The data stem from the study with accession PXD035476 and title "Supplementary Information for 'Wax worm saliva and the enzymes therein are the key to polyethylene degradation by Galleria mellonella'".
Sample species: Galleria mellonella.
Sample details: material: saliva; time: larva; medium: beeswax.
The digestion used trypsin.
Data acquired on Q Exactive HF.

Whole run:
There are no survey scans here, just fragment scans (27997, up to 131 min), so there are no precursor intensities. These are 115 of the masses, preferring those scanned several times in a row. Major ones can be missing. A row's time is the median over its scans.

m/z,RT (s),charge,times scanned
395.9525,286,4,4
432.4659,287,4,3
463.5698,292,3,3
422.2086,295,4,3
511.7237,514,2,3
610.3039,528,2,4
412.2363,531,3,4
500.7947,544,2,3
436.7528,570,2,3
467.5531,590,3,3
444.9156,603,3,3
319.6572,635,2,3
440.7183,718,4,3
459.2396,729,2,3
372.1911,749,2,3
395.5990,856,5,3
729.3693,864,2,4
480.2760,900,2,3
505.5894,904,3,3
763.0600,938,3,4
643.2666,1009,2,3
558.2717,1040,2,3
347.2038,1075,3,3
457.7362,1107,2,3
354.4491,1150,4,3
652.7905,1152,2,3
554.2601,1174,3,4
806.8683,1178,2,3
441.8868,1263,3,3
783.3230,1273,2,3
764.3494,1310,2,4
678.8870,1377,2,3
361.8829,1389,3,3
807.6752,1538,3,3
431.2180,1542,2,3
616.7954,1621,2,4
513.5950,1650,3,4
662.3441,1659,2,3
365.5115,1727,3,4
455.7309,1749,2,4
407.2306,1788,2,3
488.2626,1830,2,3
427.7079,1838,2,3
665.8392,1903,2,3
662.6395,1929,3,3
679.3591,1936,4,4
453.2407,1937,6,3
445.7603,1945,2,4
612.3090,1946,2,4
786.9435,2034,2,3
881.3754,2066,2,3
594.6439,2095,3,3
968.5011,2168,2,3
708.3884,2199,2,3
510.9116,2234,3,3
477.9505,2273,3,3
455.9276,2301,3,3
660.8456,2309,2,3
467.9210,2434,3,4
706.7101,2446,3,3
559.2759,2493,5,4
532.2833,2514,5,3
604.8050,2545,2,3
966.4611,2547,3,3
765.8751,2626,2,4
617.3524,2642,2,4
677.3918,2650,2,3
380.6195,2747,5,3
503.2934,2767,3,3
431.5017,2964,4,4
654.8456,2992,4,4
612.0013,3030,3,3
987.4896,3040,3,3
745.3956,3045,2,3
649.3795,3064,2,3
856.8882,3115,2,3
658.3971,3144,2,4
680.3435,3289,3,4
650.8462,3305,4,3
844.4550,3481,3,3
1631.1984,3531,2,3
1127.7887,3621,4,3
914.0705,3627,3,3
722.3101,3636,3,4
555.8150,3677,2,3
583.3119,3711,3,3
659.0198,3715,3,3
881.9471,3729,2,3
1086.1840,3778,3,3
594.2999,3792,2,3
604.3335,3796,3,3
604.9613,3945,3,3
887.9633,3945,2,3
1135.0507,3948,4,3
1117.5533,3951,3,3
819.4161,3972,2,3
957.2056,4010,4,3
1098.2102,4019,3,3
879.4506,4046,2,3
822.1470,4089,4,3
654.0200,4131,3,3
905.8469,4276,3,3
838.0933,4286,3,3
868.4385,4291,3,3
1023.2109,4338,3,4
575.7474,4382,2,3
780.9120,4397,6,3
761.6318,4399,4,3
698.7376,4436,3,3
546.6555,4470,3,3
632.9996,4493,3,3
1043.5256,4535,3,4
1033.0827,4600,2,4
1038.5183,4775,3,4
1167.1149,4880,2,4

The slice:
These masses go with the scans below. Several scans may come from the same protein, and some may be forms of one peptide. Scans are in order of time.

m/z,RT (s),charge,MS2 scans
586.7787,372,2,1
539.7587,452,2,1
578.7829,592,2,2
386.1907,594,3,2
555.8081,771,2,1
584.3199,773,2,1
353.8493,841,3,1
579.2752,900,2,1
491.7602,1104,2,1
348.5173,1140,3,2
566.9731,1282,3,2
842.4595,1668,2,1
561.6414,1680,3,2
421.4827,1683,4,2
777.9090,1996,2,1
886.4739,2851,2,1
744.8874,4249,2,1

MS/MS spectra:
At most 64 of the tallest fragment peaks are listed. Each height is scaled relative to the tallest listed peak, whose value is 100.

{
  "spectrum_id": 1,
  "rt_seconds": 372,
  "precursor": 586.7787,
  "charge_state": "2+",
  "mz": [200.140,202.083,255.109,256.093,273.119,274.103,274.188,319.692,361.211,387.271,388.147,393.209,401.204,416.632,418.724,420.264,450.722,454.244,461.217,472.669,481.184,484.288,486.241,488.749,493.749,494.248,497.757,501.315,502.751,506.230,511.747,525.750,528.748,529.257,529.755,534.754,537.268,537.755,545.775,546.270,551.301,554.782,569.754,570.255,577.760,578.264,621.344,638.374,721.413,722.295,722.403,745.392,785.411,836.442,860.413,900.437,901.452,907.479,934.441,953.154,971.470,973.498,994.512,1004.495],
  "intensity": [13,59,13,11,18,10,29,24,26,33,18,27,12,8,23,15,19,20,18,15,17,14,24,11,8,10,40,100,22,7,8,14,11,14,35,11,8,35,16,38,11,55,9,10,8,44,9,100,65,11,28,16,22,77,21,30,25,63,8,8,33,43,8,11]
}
Assignments:
m/z 274.19: y2 +VR
m/z 387.27: y3 +L
m/z 501.32: y4 +N
m/z 638.37: y5 +H
m/z 319.69: y5 2+
m/z 785.41: y6 +M(ox)
m/z 393.21: y6 2+
m/z 900.44: y7 +D
m/z 450.72: y7 2+
m/z 971.47: y8 +A
m/z 486.24: y8 2+
m/z 529.76: y9 2+ +S
m/z 202.08: b2 +NS
m/z 273.12: b3 +A
m/z 388.15: b4 +D
m/z 484.29: y4-NH3
m/z 621.34: y5-NH3
m/z 721.41: y6-CH4SO
m/z 361.21: y6-CH4SO 2+
m/z 836.44: y7-CH4SO
m/z 418.72: y7-CH4SO 2+
m/z 907.48: y8-CH4SO
m/z 454.24: y8-CH4SO 2+
m/z 994.51: y9-CH4SO
m/z 497.76: y9-CH4SO 2+
m/z 255.11: b3-H2O
m/z 256.09: b3-NH3
m/z 934.44: b9-CH4SO
m/z 554.78: precursor-CH4SO 2+
m/z 578.26: precursor-NH3 2+
m/z 274.10: int. SAD
Call: NSADM(ox)HNLVR
ID confidence: 99%
Also possible: none close

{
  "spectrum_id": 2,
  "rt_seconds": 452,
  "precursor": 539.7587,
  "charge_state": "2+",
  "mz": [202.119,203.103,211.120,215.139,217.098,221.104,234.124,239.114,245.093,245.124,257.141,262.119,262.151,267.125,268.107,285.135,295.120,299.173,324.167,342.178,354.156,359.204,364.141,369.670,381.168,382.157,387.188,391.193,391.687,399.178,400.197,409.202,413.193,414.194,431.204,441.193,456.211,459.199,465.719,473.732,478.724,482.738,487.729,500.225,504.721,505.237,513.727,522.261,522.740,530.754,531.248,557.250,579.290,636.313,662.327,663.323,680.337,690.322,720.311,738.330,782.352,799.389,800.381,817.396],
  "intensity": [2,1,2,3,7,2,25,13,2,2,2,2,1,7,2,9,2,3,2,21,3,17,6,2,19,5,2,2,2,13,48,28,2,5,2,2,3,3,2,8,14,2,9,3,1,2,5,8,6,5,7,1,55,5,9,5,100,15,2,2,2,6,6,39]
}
Assignments:
m/z 262.15: y2 +SR
m/z 359.20: y3 +P
m/z 579.29: y5 +GY
m/z 680.34: y6 +T
m/z 817.40: y7 +H
m/z 409.20: y7 2+
m/z 482.74: y8 2+ +F
m/z 262.12: b2 +NF
m/z 399.18: b3 +H
m/z 500.23: b4 +T
m/z 557.25: b5 +G
m/z 720.31: b6 +Y
m/z 245.12: y2-NH3
m/z 342.18: y3-NH3
m/z 505.24: y4-NH3
m/z 662.33: y6-H2O
m/z 799.39: y7-H2O
m/z 400.20: y7-H2O 2+
m/z 473.73: y8-H2O 2+
m/z 245.09: b2-NH3
m/z 381.17: b3-H2O
m/z 234.12: a2
m/z 530.75: precursor-H2O 2+
m/z 531.25: precursor-NH3 2+
m/z 211.12: int. HT-CO
m/z 221.10: int. HT-H2O
m/z 239.11: int. HT
m/z 257.14: int. FH-CO
m/z 285.14: int. FH
m/z 459.20: int. HTGY
Call: NFHTGYPSR
ID confidence: 99%
Also possible: none close

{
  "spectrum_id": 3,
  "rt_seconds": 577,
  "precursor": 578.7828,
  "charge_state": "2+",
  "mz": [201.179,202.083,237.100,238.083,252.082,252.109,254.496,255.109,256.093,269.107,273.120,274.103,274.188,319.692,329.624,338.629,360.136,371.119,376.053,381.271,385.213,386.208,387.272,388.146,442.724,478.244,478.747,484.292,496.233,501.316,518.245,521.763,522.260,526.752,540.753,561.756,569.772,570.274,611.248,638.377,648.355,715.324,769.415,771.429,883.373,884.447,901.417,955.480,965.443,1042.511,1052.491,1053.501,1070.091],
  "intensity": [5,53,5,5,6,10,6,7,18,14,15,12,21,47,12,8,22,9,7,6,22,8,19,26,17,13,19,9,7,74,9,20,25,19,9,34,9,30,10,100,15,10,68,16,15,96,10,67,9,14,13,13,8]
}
Against scan 1, the neutral mass is about 15.99 Da lighter. The peaks in common include that scan's b2, b3, b4, y2, y3, y4, y5 and y5 2+. Moved by the same mass, divided by the ion's charge: scan 1's y6 to 769.42, y6 2+ to 385.21, y7 to 884.45, y7 2+ to 442.72, y8 to 955.48.
Assignments:
m/z 274.19: y2 +VR
m/z 387.27: y3 +L
m/z 501.32: y4 +N
m/z 638.38: y5 +H
m/z 319.69: y5 2+
m/z 769.42: y6 +M
m/z 385.21: y6 2+
m/z 884.45: y7 +D
m/z 442.72: y7 2+
m/z 955.48: y8 +A
m/z 478.24: y8 2+
m/z 1042.51: y9 +S
m/z 521.76: y9 2+
m/z 202.08: b2 +NS
m/z 273.12: b3 +A
m/z 388.15: b4 +D
m/z 883.37: b8
m/z 484.29: y4-NH3
m/z 255.11: b3-H2O
m/z 256.09: b3-NH3
m/z 371.12: b4-NH3
m/z 569.77: precursor-H2O 2+
m/z 570.27: precursor-NH3 2+
m/z 252.11: int. HN
m/z 269.11: int. MH
m/z 274.10: int. SAD
m/z 496.23: int. MHNL
m/z 522.26: y9 2+ iso1
Call: NSADMHNLVR
ID confidence: 99%
Also possible: none close

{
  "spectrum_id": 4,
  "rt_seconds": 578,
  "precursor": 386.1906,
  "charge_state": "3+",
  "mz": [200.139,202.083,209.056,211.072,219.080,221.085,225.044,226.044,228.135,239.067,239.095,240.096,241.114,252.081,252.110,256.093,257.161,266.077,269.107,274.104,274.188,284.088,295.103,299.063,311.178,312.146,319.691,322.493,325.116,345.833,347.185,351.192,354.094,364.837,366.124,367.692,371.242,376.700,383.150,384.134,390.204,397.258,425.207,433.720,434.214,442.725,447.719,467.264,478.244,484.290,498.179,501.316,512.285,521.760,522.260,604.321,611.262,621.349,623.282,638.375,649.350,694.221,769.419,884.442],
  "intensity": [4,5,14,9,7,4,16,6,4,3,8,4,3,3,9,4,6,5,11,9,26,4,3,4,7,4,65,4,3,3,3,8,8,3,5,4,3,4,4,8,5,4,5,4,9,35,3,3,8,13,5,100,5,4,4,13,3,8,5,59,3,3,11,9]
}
Same neutral mass as scan 3, at another charge and at about the same time. Shared peaks include that scan's y4, y5, y5 2+, y6, y7, y7 2+, y8 2+ and y9 2+.
Assignments:
m/z 274.19: y2 +VR
m/z 501.32: y4 +NL
m/z 638.38: y5 +H
m/z 319.69: y5 2+
m/z 769.42: y6 +M
m/z 884.44: y7 +D
m/z 442.73: y7 2+
m/z 478.24: y8 2+ +A
m/z 521.76: y9 2+ +S
m/z 202.08: b2 +NS
m/z 257.16: y2-NH3
m/z 484.29: y4-NH3
m/z 621.35: y5-NH3
m/z 311.18: y5-NH3 2+
m/z 376.70: y6-NH3 2+
m/z 433.72: y7-H2O 2+
m/z 434.21: y7-NH3 2+
m/z 256.09: b3-NH3
m/z 200.14: int. NL-CO
m/z 228.14: int. NL
m/z 241.11: int. MH-CO
m/z 252.11: int. HN
m/z 269.11: int. MH
m/z 274.10: int. SAD
m/z 383.15: int. MHN
m/z 384.13: int. DMH
m/z 498.18: int. DMHN
m/z 522.26: y9 2+ iso1
Call: NSADMHNLVR
ID confidence: 99%
Also possible: none close

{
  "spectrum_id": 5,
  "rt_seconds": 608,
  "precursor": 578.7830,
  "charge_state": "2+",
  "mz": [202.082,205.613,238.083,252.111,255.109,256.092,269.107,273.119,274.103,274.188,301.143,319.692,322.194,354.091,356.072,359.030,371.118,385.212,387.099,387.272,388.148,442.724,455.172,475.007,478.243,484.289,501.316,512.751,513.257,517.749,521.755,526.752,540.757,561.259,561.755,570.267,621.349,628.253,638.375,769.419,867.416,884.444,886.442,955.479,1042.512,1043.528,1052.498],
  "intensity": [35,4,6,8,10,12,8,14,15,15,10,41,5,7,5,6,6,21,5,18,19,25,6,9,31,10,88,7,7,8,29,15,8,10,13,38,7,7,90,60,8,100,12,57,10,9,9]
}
Same precursor as scan 3. Shared peaks include scan 3's y6, y6 2+, y7, y7 2+, y8, y8 2+, y9 and y9 2+.
Assignments:
m/z 274.19: y2 +VR
m/z 387.27: y3 +L
m/z 501.32: y4 +N
m/z 638.38: y5 +H
m/z 319.69: y5 2+
m/z 769.42: y6 +M
m/z 385.21: y6 2+
m/z 884.44: y7 +D
m/z 442.72: y7 2+
m/z 955.48: y8 +A
m/z 478.24: y8 2+
m/z 1042.51: y9 +S
m/z 521.76: y9 2+
m/z 202.08: b2 +NS
m/z 273.12: b3 +A
m/z 388.15: b4 +D
m/z 484.29: y4-NH3
m/z 621.35: y5-NH3
m/z 867.42: y7-NH3
m/z 512.75: y9-H2O 2+
m/z 255.11: b3-H2O
m/z 256.09: b3-NH3
m/z 371.12: b4-NH3
m/z 570.27: precursor-NH3 2+
m/z 252.11: int. HN
m/z 269.11: int. MH
m/z 274.10: int. SAD
m/z 455.17: int. ADMH
m/z 513.26: y9-H2O 2+ iso1
Call: NSADMHNLVR
ID confidence: 99%
Also possible: none close

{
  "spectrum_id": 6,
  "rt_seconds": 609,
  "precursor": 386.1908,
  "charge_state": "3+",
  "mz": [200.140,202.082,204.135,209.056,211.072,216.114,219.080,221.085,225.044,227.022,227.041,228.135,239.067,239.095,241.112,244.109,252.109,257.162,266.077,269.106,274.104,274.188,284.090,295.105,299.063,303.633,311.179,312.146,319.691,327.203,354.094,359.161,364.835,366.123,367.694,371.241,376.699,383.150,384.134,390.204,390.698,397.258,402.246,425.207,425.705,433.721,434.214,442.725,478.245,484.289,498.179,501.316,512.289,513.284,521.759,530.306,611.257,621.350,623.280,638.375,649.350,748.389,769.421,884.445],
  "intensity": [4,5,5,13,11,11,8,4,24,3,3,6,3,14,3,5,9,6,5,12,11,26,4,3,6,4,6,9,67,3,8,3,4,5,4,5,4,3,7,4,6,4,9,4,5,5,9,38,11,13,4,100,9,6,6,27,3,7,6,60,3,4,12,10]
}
Same neutral mass as scan 3, at another charge. Recurring here: scan 3's y4, y5, y5 2+, y6, y7, y7 2+, y8 2+ and y9 2+.
Assignments:
m/z 274.19: y2 +VR
m/z 501.32: y4 +NL
m/z 638.38: y5 +H
m/z 319.69: y5 2+
m/z 769.42: y6 +M
m/z 884.45: y7 +D
m/z 442.73: y7 2+
m/z 478.25: y8 2+ +A
m/z 521.76: y9 2+ +S
m/z 202.08: b2 +NS
m/z 257.16: y2-NH3
m/z 484.29: y4-NH3
m/z 621.35: y5-NH3
m/z 311.18: y5-NH3 2+
m/z 376.70: y6-NH3 2+
m/z 433.72: y7-H2O 2+
m/z 434.21: y7-NH3 2+
m/z 200.14: int. NL-CO
m/z 228.14: int. NL
m/z 241.11: int. MH-CO
m/z 252.11: int. HN
m/z 269.11: int. MH
m/z 274.10: int. SAD
m/z 327.20: int. NLV
m/z 383.15: int. MHN
m/z 384.13: int. DMH
m/z 498.18: int. DMHN
Call: NSADMHNLVR
ID confidence: 99%
Also possible: none close

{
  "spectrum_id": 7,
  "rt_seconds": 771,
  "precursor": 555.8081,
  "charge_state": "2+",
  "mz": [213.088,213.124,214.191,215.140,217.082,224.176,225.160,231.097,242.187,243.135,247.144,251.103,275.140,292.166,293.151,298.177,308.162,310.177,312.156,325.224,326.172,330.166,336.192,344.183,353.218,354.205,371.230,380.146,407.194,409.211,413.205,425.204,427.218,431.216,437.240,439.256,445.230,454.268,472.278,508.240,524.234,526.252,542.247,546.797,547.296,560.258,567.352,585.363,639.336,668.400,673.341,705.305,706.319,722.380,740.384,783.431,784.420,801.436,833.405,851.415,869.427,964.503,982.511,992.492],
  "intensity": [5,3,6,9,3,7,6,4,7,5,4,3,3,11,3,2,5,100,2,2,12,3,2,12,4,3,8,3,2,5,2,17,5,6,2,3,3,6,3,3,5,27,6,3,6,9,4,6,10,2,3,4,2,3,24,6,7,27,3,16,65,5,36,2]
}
Assignments:
m/z 310.18: y2 +YK
m/z 425.20: y3 +D
m/z 526.25: y4 +T
m/z 639.34: y5 +I
m/z 740.38: y6 +T
m/z 869.43: y7 +E
m/z 982.51: y8 +I
m/z 242.19: b2 +KI
m/z 371.23: b3 +E
m/z 472.28: b4 +T
m/z 585.36: b5 +I
m/z 801.44: b7 +TD
m/z 964.50: b8 +Y
m/z 292.17: y2-H2O
m/z 293.15: y2-NH3
m/z 407.19: y3-H2O
m/z 508.24: y4-H2O
m/z 722.38: y6-H2O
m/z 851.42: y7-H2O
m/z 224.18: b2-H2O
m/z 225.16: b2-NH3
m/z 353.22: b3-H2O
m/z 354.21: b3-NH3
m/z 454.27: b4-H2O
m/z 567.35: b5-H2O
m/z 668.40: b6-H2O
m/z 783.43: b7-H2O
m/z 214.19: a2
m/z 546.80: precursor-H2O 2+
m/z 547.30: precursor-NH3 2+
m/z 213.09: int. ET-H2O
m/z 215.14: int. TI
m/z 217.08: int. TD
m/z 231.10: int. ET
m/z 243.14: int. IE
m/z 312.16: int. ITD-H2O
m/z 326.17: int. IET-H2O
m/z 330.17: int. ITD
m/z 344.18: int. IET
m/z 380.15: int. TDY
m/z 431.22: int. TITD
m/z 445.23: int. ETIT
Call: KIETITDYK
ID confidence: 99%
Also possible: none close

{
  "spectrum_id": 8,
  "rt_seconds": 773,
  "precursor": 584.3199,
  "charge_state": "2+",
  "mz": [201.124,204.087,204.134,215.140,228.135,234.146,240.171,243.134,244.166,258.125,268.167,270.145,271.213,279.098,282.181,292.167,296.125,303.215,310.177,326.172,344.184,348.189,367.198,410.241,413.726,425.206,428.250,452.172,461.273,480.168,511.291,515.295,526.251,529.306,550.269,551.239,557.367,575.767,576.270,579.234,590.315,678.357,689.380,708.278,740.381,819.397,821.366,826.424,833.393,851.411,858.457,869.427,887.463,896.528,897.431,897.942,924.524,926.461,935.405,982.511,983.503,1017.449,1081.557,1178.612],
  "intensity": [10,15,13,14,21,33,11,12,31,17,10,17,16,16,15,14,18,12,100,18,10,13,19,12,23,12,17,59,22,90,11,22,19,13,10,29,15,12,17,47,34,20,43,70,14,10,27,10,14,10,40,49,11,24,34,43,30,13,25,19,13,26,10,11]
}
Compared with scan 7, this peptide measures about 57.02 Da heavier. The peaks in common include scan 7's y2, y3, y4, y6, y7 and y8. Shifted by that mass: scan 7's b3 to 428.25, b7 to 858.46.
Assignments:
m/z 310.18: y2 +YK
m/z 425.21: y3 +D
m/z 526.25: y4 +T
m/z 740.38: y6 +TI
m/z 869.43: y7 +E
m/z 982.51: y8 +I
m/z 428.25: b3 +K(cam)IE
m/z 858.46: b7
m/z 292.17: y2-H2O
m/z 851.41: y7-H2O
m/z 282.18: b2-NH3
m/z 410.24: b3-H2O
m/z 511.29: b4-H2O
m/z 271.21: a2
m/z 326.17: int. IET-H2O
m/z 344.18: int. IET
Call: K(cam)IETITDYK
ID confidence: 55%
Also possible: (cam)-KIETITDYK 35%

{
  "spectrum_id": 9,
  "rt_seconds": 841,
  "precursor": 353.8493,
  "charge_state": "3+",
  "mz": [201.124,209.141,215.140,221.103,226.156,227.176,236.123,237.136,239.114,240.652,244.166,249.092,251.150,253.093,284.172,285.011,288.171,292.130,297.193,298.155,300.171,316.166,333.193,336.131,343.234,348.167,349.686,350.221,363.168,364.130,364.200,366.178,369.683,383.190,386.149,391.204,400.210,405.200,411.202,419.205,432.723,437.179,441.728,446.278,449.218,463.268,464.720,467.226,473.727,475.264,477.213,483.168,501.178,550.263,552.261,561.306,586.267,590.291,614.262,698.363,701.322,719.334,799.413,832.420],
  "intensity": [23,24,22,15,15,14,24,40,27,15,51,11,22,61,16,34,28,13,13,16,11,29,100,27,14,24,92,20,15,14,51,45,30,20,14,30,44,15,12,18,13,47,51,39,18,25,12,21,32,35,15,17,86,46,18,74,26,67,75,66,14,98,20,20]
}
Assignments:
m/z 333.19: y2 +WK
m/z 446.28: y3 +I
m/z 561.31: y4 +D
m/z 698.36: y5 +H
m/z 349.69: y5 2+
m/z 799.41: y6 +T
m/z 400.21: y6 2+
m/z 473.73: y7 2+ +M(ox)
m/z 614.26: b5
m/z 316.17: y2-NH3
m/z 391.20: y6-H2O 2+
m/z 441.73: y7-CH4SO 2+
m/z 464.72: y7-H2O 2+
m/z 550.26: b5-CH4SO
m/z 586.27: a5
m/z 366.18: int. HDI
m/z 386.15: int. M(ox)TH
m/z 467.23: int. THDI
m/z 501.18: int. M(ox)THD
m/z 552.26: int. HDIW
Call: IM(ox)THDIWK
ID confidence: 99%
Also possible: none close

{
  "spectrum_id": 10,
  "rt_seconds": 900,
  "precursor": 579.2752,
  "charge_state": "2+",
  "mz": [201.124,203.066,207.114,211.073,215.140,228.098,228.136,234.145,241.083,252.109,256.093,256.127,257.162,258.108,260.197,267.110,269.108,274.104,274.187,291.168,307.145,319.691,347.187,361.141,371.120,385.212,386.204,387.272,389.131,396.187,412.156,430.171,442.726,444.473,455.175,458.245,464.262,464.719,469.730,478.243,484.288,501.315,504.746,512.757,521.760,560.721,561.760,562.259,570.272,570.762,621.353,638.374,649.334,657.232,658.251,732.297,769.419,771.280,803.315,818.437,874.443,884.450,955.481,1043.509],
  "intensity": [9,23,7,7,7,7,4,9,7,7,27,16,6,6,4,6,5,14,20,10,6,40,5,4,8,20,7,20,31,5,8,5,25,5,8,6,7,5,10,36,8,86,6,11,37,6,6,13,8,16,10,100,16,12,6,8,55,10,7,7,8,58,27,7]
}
Against scan 5, this peptide measures about 0.98 Da heavier. Recurring here: scan 5's y5 2+, y6, y6 2+, y7, y7 2+, y8, y8 2+ and y9 2+. Shifted by that mass: scan 5's b2 to 203.07, b3 to 274.10, b4 to 389.13.
Assignments:
m/z 274.19: y2 +VR
m/z 387.27: y3 +L
m/z 501.32: y4 +N
m/z 638.37: y5 +H
m/z 319.69: y5 2+
m/z 769.42: y6 +M
m/z 385.21: y6 2+
m/z 884.45: y7 +D
m/z 442.73: y7 2+
m/z 955.48: y8 +A
m/z 478.24: y8 2+
m/z 521.76: y9 2+ +S
m/z 203.07: b2 +N(deam)S
m/z 274.10: b3 +A
m/z 389.13: b4 +D
m/z 657.23: b6 +MH
m/z 771.28: b7 +N
m/z 257.16: y2-NH3
m/z 484.29: y4-NH3
m/z 621.35: y5-NH3
m/z 469.73: y8-NH3 2+
m/z 512.76: y9-H2O 2+
m/z 256.09: b3-H2O
m/z 371.12: b4-H2O
m/z 570.27: precursor-H2O 2+
m/z 570.76: precursor-NH3 2+
m/z 228.14: int. NL
m/z 252.11: int. HN
m/z 269.11: int. MH
m/z 455.18: int. ADMH
m/z 464.26: int. HNLV
Call: N(deam)SADMHNLVR
ID confidence: 99%
Also possible: none close

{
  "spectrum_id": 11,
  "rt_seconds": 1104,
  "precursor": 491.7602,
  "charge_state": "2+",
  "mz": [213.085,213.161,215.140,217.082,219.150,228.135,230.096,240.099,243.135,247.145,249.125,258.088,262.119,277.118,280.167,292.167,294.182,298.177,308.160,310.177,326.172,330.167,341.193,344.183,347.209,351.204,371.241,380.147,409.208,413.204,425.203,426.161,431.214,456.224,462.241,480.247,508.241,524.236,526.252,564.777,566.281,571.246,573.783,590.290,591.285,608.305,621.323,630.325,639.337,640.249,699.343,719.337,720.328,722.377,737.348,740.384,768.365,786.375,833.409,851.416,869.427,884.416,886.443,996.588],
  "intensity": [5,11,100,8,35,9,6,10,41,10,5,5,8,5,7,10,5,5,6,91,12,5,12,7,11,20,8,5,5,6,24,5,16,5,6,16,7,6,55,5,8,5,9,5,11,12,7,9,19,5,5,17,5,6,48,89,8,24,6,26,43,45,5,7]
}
Compared with scan 7, this peptide measures about 128.10 Da lighter. Shared peaks include scan 7's y2, y3, y4, y5, y6 and y7. Shifted by that mass: that scan's b3 to 243.14 (b2 here), b4 to 344.18 (b3 here).
Assignments:
m/z 310.18: y2 +YK
m/z 425.20: y3 +D
m/z 526.25: y4 +T
m/z 639.34: y5 +I
m/z 740.38: y6 +T
m/z 869.43: y7 +E
m/z 243.14: b2 +IE
m/z 344.18: b3 +T
m/z 292.17: y2-H2O
m/z 508.24: y4-H2O
m/z 621.32: y5-H2O
m/z 722.38: y6-H2O
m/z 851.42: y7-H2O
m/z 326.17: b3-H2O
m/z 215.14: a2
m/z 217.08: int. TD
m/z 330.17: int. ITD
m/z 380.15: int. TDY
m/z 431.21: int. TITD
Call: IETITDYK
ID confidence: 99%
Also possible: none close

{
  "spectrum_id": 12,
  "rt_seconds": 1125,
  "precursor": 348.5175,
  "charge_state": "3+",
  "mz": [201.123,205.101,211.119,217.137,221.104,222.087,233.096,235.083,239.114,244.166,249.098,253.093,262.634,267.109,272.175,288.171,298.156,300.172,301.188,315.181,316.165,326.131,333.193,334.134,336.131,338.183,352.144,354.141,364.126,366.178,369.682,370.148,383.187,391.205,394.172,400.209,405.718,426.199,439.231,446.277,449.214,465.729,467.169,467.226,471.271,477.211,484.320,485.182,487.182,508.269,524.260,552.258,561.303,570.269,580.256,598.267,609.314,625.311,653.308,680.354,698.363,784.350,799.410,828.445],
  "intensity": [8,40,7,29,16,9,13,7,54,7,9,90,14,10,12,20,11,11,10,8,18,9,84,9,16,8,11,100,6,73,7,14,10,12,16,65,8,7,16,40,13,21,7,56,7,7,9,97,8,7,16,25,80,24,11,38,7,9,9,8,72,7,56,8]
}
Against scan 9, the neutral mass is about 16.00 Da lighter. The peaks in common include that scan's y2, y3, y4, y5, y6 and y6 2+. Shifted by that mass, divided by the ion's charge: scan 9's b5 to 598.27, y7 2+ to 465.73.
Assignments:
m/z 333.19: y2 +WK
m/z 446.28: y3 +I
m/z 561.30: y4 +D
m/z 698.36: y5 +H
m/z 799.41: y6 +T
m/z 400.21: y6 2+
m/z 465.73: y7 2+ +M
m/z 598.27: b5
m/z 449.21: b7 2+ +IW
m/z 315.18: y2-H2O
m/z 316.17: y2-NH3
m/z 680.35: y5-H2O
m/z 391.21: y6-H2O 2+
m/z 580.26: b5-H2O
m/z 217.14: a2
m/z 570.27: a5
m/z 336.13: int. THD-H2O
m/z 354.14: int. THD
m/z 366.18: int. HDI
m/z 467.23: int. THDI
m/z 485.18: int. MTHD
m/z 552.26: int. HDIW
Call: IMTHDIWK
ID confidence: 99%
Also possible: none close

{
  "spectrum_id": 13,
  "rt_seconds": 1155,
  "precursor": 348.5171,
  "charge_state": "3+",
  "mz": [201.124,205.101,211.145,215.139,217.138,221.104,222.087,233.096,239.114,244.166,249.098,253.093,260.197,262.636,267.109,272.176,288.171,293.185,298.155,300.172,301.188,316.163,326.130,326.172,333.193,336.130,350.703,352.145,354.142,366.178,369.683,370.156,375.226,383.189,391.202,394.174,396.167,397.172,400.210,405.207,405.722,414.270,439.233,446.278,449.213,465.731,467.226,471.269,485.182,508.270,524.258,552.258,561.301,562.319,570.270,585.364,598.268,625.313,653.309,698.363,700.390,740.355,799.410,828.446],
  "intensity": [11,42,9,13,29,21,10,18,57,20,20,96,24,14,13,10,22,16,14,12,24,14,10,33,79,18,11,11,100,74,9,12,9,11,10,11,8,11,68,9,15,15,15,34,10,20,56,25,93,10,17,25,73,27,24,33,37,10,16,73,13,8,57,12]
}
The same precursor as scan 12. Recurring here: scan 12's b5, y2, y3, y4, y5, y6, y6 2+ and y7 2+.
Assignments:
m/z 333.19: y2 +WK
m/z 446.28: y3 +I
m/z 561.30: y4 +D
m/z 698.36: y5 +H
m/z 799.41: y6 +T
m/z 400.21: y6 2+
m/z 465.73: y7 2+ +M
m/z 598.27: b5
m/z 316.16: y2-NH3
m/z 391.20: y6-H2O 2+
m/z 217.14: a2
m/z 570.27: a5
m/z 336.13: int. THD-H2O
m/z 352.15: int. MTH-H2O
m/z 354.14: int. THD
m/z 366.18: int. HDI
m/z 370.16: int. MTH
m/z 467.23: int. THDI
m/z 485.18: int. MTHD
m/z 552.26: int. HDIW
Call: IMTHDIWK
ID confidence: 99%
Also possible: none close

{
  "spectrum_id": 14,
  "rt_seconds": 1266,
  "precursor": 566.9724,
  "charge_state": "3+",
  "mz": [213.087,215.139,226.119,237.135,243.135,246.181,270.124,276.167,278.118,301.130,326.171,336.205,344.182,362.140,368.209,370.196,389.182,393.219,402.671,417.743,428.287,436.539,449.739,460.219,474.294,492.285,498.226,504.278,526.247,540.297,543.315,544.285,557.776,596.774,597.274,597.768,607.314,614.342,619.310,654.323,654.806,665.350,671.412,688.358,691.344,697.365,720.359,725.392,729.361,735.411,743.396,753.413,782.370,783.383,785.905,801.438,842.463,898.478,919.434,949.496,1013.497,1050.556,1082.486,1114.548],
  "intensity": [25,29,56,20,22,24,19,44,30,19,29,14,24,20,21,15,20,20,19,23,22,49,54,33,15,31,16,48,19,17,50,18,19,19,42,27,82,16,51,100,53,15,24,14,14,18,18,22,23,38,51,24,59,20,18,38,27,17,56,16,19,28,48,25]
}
Compared with scan 7, the neutral mass is about 588.29 Da heavier. Recurring here: scan 7's b7. Shifted by that mass: scan 7's y2 to 898.48 (y7 here), y3 to 1013.50 (y8 here), y4 to 1114.55 (y9 here).
Assignments:
m/z 246.18: y2 +VK
m/z 393.22: y3 +M(ox)
m/z 492.29: y4 +V
m/z 607.31: y5 +D
m/z 735.41: y6 +K
m/z 368.21: y6 2+
m/z 898.48: y7 +Y
m/z 449.74: y7 2+
m/z 1013.50: y8 +D
m/z 1114.55: y9 +T
m/z 557.78: y9 2+
m/z 729.36: y12 2+ +ETI
m/z 785.91: y13 2+ +I
m/z 801.44: b7
m/z 428.29: y4-CH4SO
m/z 543.32: y5-CH4SO
m/z 671.41: y6-CH4SO
m/z 417.74: y7-CH4SO 2+
m/z 949.50: y8-CH4SO
m/z 697.37: y12-CH4SO 2+
m/z 720.36: y12-H2O 2+
m/z 326.17: int. IET-H2O
m/z 344.18: int. IET
m/z 362.14: int. DVM(ox)
Call: KIETITDYKDVM(ox)VK
ID confidence: 99%
Also possible: none close

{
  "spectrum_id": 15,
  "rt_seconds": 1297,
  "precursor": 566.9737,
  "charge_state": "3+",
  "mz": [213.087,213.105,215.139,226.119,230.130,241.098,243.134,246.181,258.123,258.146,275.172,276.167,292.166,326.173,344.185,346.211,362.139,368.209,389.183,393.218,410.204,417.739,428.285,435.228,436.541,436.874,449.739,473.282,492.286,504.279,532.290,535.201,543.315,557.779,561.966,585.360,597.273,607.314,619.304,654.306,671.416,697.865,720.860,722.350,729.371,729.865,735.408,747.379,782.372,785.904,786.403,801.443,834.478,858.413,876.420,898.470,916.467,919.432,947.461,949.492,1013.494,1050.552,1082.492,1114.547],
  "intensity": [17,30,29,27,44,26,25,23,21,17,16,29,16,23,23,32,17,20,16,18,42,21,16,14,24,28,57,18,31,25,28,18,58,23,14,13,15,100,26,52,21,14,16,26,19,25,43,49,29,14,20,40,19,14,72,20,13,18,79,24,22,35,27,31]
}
The same precursor as scan 14. Recurring here: that scan's y6 2+, y7, y7 2+, y8, y9, y9 2+, y12 2+ and y13 2+.
Assignments:
m/z 246.18: y2 +VK
m/z 393.22: y3 +M(ox)
m/z 492.29: y4 +V
m/z 607.31: y5 +D
m/z 735.41: y6 +K
m/z 368.21: y6 2+
m/z 898.47: y7 +Y
m/z 449.74: y7 2+
m/z 1013.49: y8 +D
m/z 1114.55: y9 +T
m/z 557.78: y9 2+
m/z 729.37: y12 2+ +ETI
m/z 785.90: y13 2+ +I
m/z 585.36: b5
m/z 801.44: b7 +TD
m/z 428.29: y4-CH4SO
m/z 543.32: y5-CH4SO
m/z 834.48: y7-CH4SO
m/z 417.74: y7-CH4SO 2+
m/z 1050.55: y9-CH4SO
m/z 720.86: y12-NH3 2+
m/z 947.46: b8-NH3
m/z 326.17: int. IET-H2O
m/z 344.19: int. IET
m/z 362.14: int. DVM(ox)
m/z 786.40: y13 2+ iso1
Call: KIETITDYKDVM(ox)VK
ID confidence: 99%
Also possible: none close

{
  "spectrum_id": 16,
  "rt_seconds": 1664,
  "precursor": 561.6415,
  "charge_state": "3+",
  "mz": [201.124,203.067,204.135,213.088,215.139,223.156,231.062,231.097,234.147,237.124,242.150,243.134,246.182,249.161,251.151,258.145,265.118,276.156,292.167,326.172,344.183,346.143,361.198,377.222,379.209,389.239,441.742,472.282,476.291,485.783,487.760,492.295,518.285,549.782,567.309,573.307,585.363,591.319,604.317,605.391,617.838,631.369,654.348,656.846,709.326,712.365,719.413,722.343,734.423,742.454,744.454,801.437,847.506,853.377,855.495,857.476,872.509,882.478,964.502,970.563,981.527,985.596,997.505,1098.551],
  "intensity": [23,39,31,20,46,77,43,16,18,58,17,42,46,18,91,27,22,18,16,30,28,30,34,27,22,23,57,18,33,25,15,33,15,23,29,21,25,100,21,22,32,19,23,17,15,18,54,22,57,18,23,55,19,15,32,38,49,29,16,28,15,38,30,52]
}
Relative to scan 14, the neutral mass is about 15.99 Da lighter. Recurring here: scan 14's b7 and y2. Shifted by that mass: scan 14's y3 to 377.22, y4 to 476.29, y5 to 591.32, y6 to 719.41, y7 to 882.48.
Assignments:
m/z 246.18: y2 +VK
m/z 377.22: y3 +M
m/z 476.29: y4 +V
m/z 591.32: y5 +D
m/z 719.41: y6 +K
m/z 882.48: y7 +Y
m/z 441.74: y7 2+
m/z 997.51: y8 +D
m/z 1098.55: y9 +T
m/z 549.78: y9 2+
m/z 656.85: y11 2+ +TI
m/z 472.28: b4
m/z 585.36: b5 +I
m/z 801.44: b7 +TD
m/z 964.50: b8 +Y
m/z 604.32: b10 2+ +KD
m/z 573.31: y5-H2O
m/z 712.37: y12-H2O 2+
m/z 326.17: int. IET-H2O
m/z 344.18: int. IET
m/z 346.14: int. DVM
Call: KIETITDYKDVMVK
ID confidence: 99%
Also possible: none close

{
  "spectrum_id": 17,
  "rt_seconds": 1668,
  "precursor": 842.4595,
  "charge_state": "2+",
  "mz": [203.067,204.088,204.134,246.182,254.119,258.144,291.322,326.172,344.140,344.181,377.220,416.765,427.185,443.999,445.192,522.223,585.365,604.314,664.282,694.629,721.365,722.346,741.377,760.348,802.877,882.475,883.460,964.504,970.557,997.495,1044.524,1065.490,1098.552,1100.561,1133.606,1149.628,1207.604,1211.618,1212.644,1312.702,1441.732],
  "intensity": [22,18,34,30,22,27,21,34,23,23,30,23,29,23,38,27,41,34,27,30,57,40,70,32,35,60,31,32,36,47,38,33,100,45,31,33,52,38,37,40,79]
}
Assignments:
m/z 246.18: y2 +VK
m/z 377.22: y3 +M
m/z 882.48: y7
m/z 997.50: y8 +D
m/z 1098.55: y9 +T
m/z 1211.62: y10 +I
m/z 1312.70: y11 +T
m/z 1441.73: y12 +E
m/z 721.37: y12 2+
m/z 585.37: b5
m/z 964.50: b8 +TDY
m/z 1207.60: b10 +KD
m/z 604.31: b10 2+
m/z 326.17: int. IET-H2O
m/z 344.18: int. IET
m/z 522.22: int. DYKD
Call: KIETITDYKDVMVK at M+1
ID confidence: 99%
Also possible: none close

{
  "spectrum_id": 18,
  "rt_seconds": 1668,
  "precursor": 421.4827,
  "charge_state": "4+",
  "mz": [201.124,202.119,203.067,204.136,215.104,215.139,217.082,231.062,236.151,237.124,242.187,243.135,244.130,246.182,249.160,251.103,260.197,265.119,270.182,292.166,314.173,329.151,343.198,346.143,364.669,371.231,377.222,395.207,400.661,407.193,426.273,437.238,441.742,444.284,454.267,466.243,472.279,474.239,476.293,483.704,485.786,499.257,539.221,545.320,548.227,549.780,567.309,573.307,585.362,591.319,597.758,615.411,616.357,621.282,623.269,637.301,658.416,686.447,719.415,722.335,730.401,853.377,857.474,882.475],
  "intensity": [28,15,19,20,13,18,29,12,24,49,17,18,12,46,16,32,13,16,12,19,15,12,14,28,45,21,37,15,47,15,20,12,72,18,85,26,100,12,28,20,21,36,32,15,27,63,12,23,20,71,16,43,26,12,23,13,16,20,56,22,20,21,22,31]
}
Same neutral mass as scan 16, at another charge and at about the same time. The peaks in common include scan 16's y2, y3, y4, y5, y6, y7, y7 2+ and y9 2+.
Assignments:
m/z 246.18: y2 +VK
m/z 377.22: y3 +M
m/z 476.29: y4 +V
m/z 591.32: y5 +D
m/z 719.42: y6 +K
m/z 882.48: y7 +Y
m/z 441.74: y7 2+
m/z 499.26: y8 2+ +D
m/z 549.78: y9 2+ +T
m/z 242.19: b2 +KI
m/z 371.23: b3 +E
m/z 472.28: b4 +T
m/z 585.36: b5 +I
m/z 573.31: y5-H2O
m/z 454.27: b4-H2O
m/z 474.24: b8-NH3 2+
m/z 444.28: a4
m/z 215.10: int. DV
m/z 215.14: int. TI
m/z 217.08: int. TD
m/z 243.14: int. IE
m/z 244.13: int. KD
m/z 292.17: int. YK
m/z 343.20: int. KDV
m/z 346.14: int. DVM
m/z 407.19: int. DYK
Call: KIETITDYKDVMVK
ID confidence: 99%
Also possible: none close

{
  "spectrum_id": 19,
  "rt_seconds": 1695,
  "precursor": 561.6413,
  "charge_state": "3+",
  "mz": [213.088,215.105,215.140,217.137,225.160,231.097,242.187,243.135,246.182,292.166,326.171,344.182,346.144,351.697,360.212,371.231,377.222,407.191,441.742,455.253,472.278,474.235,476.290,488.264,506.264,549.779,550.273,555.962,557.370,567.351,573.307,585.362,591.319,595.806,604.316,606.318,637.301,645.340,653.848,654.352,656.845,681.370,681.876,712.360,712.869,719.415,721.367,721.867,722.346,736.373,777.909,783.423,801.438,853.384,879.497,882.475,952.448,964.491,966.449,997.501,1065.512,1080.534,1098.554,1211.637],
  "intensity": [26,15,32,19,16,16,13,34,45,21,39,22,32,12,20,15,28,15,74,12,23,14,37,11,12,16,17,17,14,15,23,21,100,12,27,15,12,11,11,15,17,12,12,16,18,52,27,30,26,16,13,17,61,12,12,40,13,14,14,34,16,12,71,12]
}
The same neutral mass as scan 18, at another charge and at about the same time. Recurring here: scan 18's y2, y3, y4, y5, y6, y7, y7 2+ and y9 2+.
Assignments:
m/z 246.18: y2 +VK
m/z 377.22: y3 +M
m/z 476.29: y4 +V
m/z 591.32: y5 +D
m/z 719.42: y6 +K
m/z 360.21: y6 2+
m/z 882.48: y7 +Y
m/z 441.74: y7 2+
m/z 997.50: y8 +D
m/z 1098.55: y9 +T
m/z 549.78: y9 2+
m/z 1211.64: y10 +I
m/z 606.32: y10 2+
m/z 656.85: y11 2+ +T
m/z 721.37: y12 2+ +E
m/z 777.91: y13 2+ +I
m/z 242.19: b2 +KI
m/z 371.23: b3 +E
m/z 472.28: b4 +T
m/z 585.36: b5 +I
m/z 801.44: b7 +TD
m/z 604.32: b10 2+ +YKD
m/z 653.85: b11 2+ +V
m/z 573.31: y5-H2O
m/z 351.70: y6-NH3 2+
m/z 1080.53: y9-H2O
m/z 712.36: y12-H2O 2+
m/z 225.16: b2-NH3
m/z 455.25: b4-NH3
m/z 567.35: b5-H2O
m/z 783.42: b7-H2O
m/z 474.24: b8-NH3 2+
m/z 595.81: b10-NH3 2+
m/z 645.34: b11-NH3 2+
m/z 557.37: a5
m/z 555.96: precursor-NH3 3+
m/z 213.09: int. ET-H2O
m/z 215.11: int. DV
m/z 215.14: int. TI
m/z 231.10: int. ET
m/z 243.14: int. IE
m/z 292.17: int. YK
m/z 326.17: int. IET-H2O
m/z 344.18: int. IET
m/z 346.14: int. DVM
m/z 407.19: int. DYK
m/z 506.26: int. YKDV
m/z 654.35: b11 2+ iso1
m/z 721.87: y12 2+ iso1
Call: KIETITDYKDVMVK
ID confidence: 99%
Also possible: none close

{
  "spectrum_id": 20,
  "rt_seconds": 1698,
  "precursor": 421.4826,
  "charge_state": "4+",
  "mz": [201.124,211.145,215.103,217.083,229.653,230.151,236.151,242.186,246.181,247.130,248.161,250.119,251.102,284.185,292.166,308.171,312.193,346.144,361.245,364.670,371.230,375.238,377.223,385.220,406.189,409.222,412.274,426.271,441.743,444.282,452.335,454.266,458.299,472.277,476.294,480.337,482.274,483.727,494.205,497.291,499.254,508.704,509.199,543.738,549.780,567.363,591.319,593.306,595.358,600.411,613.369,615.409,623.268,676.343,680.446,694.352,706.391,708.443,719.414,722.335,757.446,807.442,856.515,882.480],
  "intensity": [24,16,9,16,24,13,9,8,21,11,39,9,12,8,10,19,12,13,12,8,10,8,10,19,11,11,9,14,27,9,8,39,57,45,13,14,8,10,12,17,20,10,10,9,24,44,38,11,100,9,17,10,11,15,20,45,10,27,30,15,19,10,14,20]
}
Same precursor as scan 18. The peaks in common include scan 18's y3, y4, y5, y6, y7, y7 2+, y8 2+ and y9 2+.
Assignments:
m/z 246.18: y2 +VK
m/z 377.22: y3 +M
m/z 476.29: y4 +V
m/z 591.32: y5 +D
m/z 719.41: y6 +K
m/z 882.48: y7 +Y
m/z 441.74: y7 2+
m/z 499.25: y8 2+ +D
m/z 549.78: y9 2+ +T
m/z 242.19: b2 +KI
m/z 371.23: b3 +E
m/z 472.28: b4 +T
m/z 454.27: b4-H2O
m/z 444.28: a4
m/z 346.14: int. DVM
Call: KIETITDYKDVMVK
ID confidence: 99%
Also possible: none close

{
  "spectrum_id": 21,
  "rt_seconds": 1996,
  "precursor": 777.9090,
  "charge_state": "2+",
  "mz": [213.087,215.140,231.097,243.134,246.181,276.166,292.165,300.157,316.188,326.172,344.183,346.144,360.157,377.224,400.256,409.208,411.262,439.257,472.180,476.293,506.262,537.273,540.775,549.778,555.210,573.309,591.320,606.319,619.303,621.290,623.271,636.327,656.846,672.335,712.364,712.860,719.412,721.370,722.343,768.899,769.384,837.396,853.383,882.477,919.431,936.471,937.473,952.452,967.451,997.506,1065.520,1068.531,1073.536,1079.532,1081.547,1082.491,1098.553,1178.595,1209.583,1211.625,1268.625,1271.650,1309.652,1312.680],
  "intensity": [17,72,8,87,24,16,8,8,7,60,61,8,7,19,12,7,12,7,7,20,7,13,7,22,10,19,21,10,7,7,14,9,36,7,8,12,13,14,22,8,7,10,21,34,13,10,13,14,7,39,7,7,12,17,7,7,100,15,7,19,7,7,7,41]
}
Compared with scan 20, this peptide measures about 128.10 Da lighter. Recurring here: that scan's y2, y3, y4, y5, y6, y7 and y9 2+. Shifted by that mass: scan 20's b3 to 243.13 (b2 here), b4 to 344.18 (b3 here).
Assignments:
m/z 246.18: y2 +VK
m/z 377.22: y3 +M
m/z 476.29: y4 +V
m/z 591.32: y5 +D
m/z 719.41: y6 +K
m/z 882.48: y7 +Y
m/z 997.51: y8 +D
m/z 1098.55: y9 +T
m/z 549.78: y9 2+
m/z 1211.63: y10 +I
m/z 606.32: y10 2+
m/z 1312.68: y11 +T
m/z 656.85: y11 2+
m/z 721.37: y12 2+ +E
m/z 243.13: b2 +IE
m/z 344.18: b3 +T
m/z 1079.53: b9
m/z 1178.60: b10 +V
m/z 1309.65: b11 +M
m/z 573.31: y5-H2O
m/z 540.78: y9-H2O 2+
m/z 712.36: y12-H2O 2+
m/z 712.86: y12-NH3 2+
m/z 326.17: b3-H2O
m/z 439.26: b4-H2O
m/z 215.14: a2
m/z 316.19: a3
m/z 768.90: precursor-H2O 2+
m/z 769.38: precursor-NH3 2+
m/z 213.09: int. ET-H2O
m/z 231.10: int. ET
m/z 292.17: int. YK
m/z 346.14: int. DVM
m/z 506.26: int. YKDV
Call: IETITDYKDVMVK
ID confidence: 99%
Also possible: none close

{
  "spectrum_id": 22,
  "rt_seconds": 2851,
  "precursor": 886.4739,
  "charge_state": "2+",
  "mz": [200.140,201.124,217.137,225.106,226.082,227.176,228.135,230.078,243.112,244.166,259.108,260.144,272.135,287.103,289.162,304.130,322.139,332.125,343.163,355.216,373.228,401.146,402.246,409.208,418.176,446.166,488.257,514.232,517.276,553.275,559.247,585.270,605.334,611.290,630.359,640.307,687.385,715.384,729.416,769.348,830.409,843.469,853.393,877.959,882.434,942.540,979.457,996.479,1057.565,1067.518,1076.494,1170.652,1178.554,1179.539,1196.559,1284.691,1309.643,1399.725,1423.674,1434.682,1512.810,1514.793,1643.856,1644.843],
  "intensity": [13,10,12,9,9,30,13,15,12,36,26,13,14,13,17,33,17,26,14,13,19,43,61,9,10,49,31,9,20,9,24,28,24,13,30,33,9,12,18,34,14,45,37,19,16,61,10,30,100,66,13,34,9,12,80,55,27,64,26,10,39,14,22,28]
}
Assignments:
m/z 289.16: y2 +NR
m/z 402.25: y3 +I
m/z 517.28: y4 +D
m/z 630.36: y5 +L
m/z 843.47: y7 +NV
m/z 942.54: y8 +V
m/z 1057.57: y9 +D
m/z 1170.65: y10 +I
m/z 1284.69: y11 +N
m/z 1399.73: y12 +D
m/z 1512.81: y13 +I
m/z 1643.86: y14 +M
m/z 260.14: b2 +KM
m/z 373.23: b3 +I
m/z 488.26: b4 +D
m/z 715.38: b6 +NI
m/z 830.41: b7 +D
m/z 272.14: y2-NH3
m/z 355.22: b3-H2O
m/z 585.27: b5-NH3
m/z 687.39: a6
m/z 877.96: precursor-NH3 2+
m/z 200.14: int. NI-CO
m/z 228.14: int. NI
m/z 230.08: int. DN
m/z 343.16: int. IDN
Call: KMIDNIDVNVLDINR
ID confidence: 99%
Also possible: none close

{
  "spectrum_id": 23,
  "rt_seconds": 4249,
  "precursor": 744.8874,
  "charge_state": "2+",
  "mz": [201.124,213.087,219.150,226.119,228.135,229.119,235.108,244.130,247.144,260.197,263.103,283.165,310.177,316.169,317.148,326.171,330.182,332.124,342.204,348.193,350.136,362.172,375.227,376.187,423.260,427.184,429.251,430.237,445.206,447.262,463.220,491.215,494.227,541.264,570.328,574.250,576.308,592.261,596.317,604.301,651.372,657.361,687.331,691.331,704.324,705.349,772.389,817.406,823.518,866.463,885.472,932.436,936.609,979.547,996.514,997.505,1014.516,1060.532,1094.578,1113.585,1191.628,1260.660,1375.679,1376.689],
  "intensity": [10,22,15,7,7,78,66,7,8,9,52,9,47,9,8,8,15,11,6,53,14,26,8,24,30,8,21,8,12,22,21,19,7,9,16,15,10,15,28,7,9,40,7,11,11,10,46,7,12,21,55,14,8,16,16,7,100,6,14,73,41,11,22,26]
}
Assignments:
m/z 310.18: y2 +YK
m/z 423.26: y3 +L
m/z 570.33: y4 +F
m/z 657.36: y5 +S
m/z 772.39: y6 +D
m/z 885.47: y7 +I
m/z 1014.52: y8 +E
m/z 1113.59: y9 +V
m/z 1260.66: y10 +F
m/z 1375.68: y11 +N(deam)
m/z 229.12: b2 +LN(deam)
m/z 376.19: b3 +F
m/z 604.30: b5 +VE
m/z 996.51: y8-H2O
m/z 201.12: a2
m/z 348.19: a3
m/z 576.31: a5
m/z 219.15: int. FV-CO
m/z 235.11: int. SF
m/z 247.14: int. FV
m/z 263.10: int. N(deam)F
m/z 332.12: int. DSF-H2O
m/z 342.20: int. VEI
m/z 350.14: int. DSF
m/z 362.17: int. N(deam)FV
m/z 463.22: int. IDSF
m/z 491.22: int. N(deam)FVE
m/z 1376.69: y11 iso1
Call: LN(deam)FVEIDSFLYK
ID confidence: 99%
Also possible: none close

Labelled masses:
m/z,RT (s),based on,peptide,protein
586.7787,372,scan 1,NSADM(ox)HNLVR,Basic juvenile hormone-suppressible protein 2-like (A0A6J1WMG8)
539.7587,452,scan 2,NFHTGYPSR,Basic juvenile hormone-suppressible protein 2-like (A0A6J1WMG8)
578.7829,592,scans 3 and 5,NSADMHNLVR,Basic juvenile hormone-suppressible protein 2-like (A0A6J1WMG8)
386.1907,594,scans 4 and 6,NSADMHNLVR,Basic juvenile hormone-suppressible protein 2-like (A0A6J1WMG8)
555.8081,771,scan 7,KIETITDYK,Basic juvenile hormone-suppressible protein 2-like (A0A6J1WMG8)
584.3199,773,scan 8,K(cam)IETITDYK (site uncertain),Basic juvenile hormone-suppressible protein 2-like (A0A6J1WMG8)
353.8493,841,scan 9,IM(ox)THDIWK,Basic juvenile hormone-suppressible protein 2-like (A0A6J1WMG8)
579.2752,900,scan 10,N(deam)SADMHNLVR,Basic juvenile hormone-suppressible protein 2-like (A0A6J1WMG8)
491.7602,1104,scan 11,IETITDYK,Basic juvenile hormone-suppressible protein 2-like (A0A6J1WMG8)
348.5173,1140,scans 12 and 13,IMTHDIWK,Basic juvenile hormone-suppressible protein 2-like (A0A6J1WMG8)
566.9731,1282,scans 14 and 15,KIETITDYKDVM(ox)VK,Basic juvenile hormone-suppressible protein 2-like (A0A6J1WMG8)
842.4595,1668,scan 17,KIETITDYKDVMVK at M+1,Basic juvenile hormone-suppressible protein 2-like (A0A6J1WMG8)
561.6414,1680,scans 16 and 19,KIETITDYKDVMVK,Basic juvenile hormone-suppressible protein 2-like (A0A6J1WMG8)
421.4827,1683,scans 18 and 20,KIETITDYKDVMVK,Basic juvenile hormone-suppressible protein 2-like (A0A6J1WMG8)
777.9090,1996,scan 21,IETITDYKDVMVK,Basic juvenile hormone-suppressible protein 2-like (A0A6J1WMG8)
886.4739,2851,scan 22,KMIDNIDVNVLDINR,Basic juvenile hormone-suppressible protein 2-like (A0A6J1WMG8)
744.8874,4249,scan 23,LN(deam)FVEIDSFLYK,Basic juvenile hormone-suppressible protein 2-like (A0A6J1WMG8)

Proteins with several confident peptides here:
- Scans 1, 2, 3, 4, 5, 6, 7, 8, 9, 10, 11, 12, 13, 14, 15, 16, 17, 18, 19, 20, 21, 22 and 23: 9 peptides of Basic juvenile hormone-suppressible protein 2-like (LOC113516016, A0A6J1WMG8). These scans cover residues 553-564, 575-584, 587-608, 612-620 and 643-657 of its 754 residues.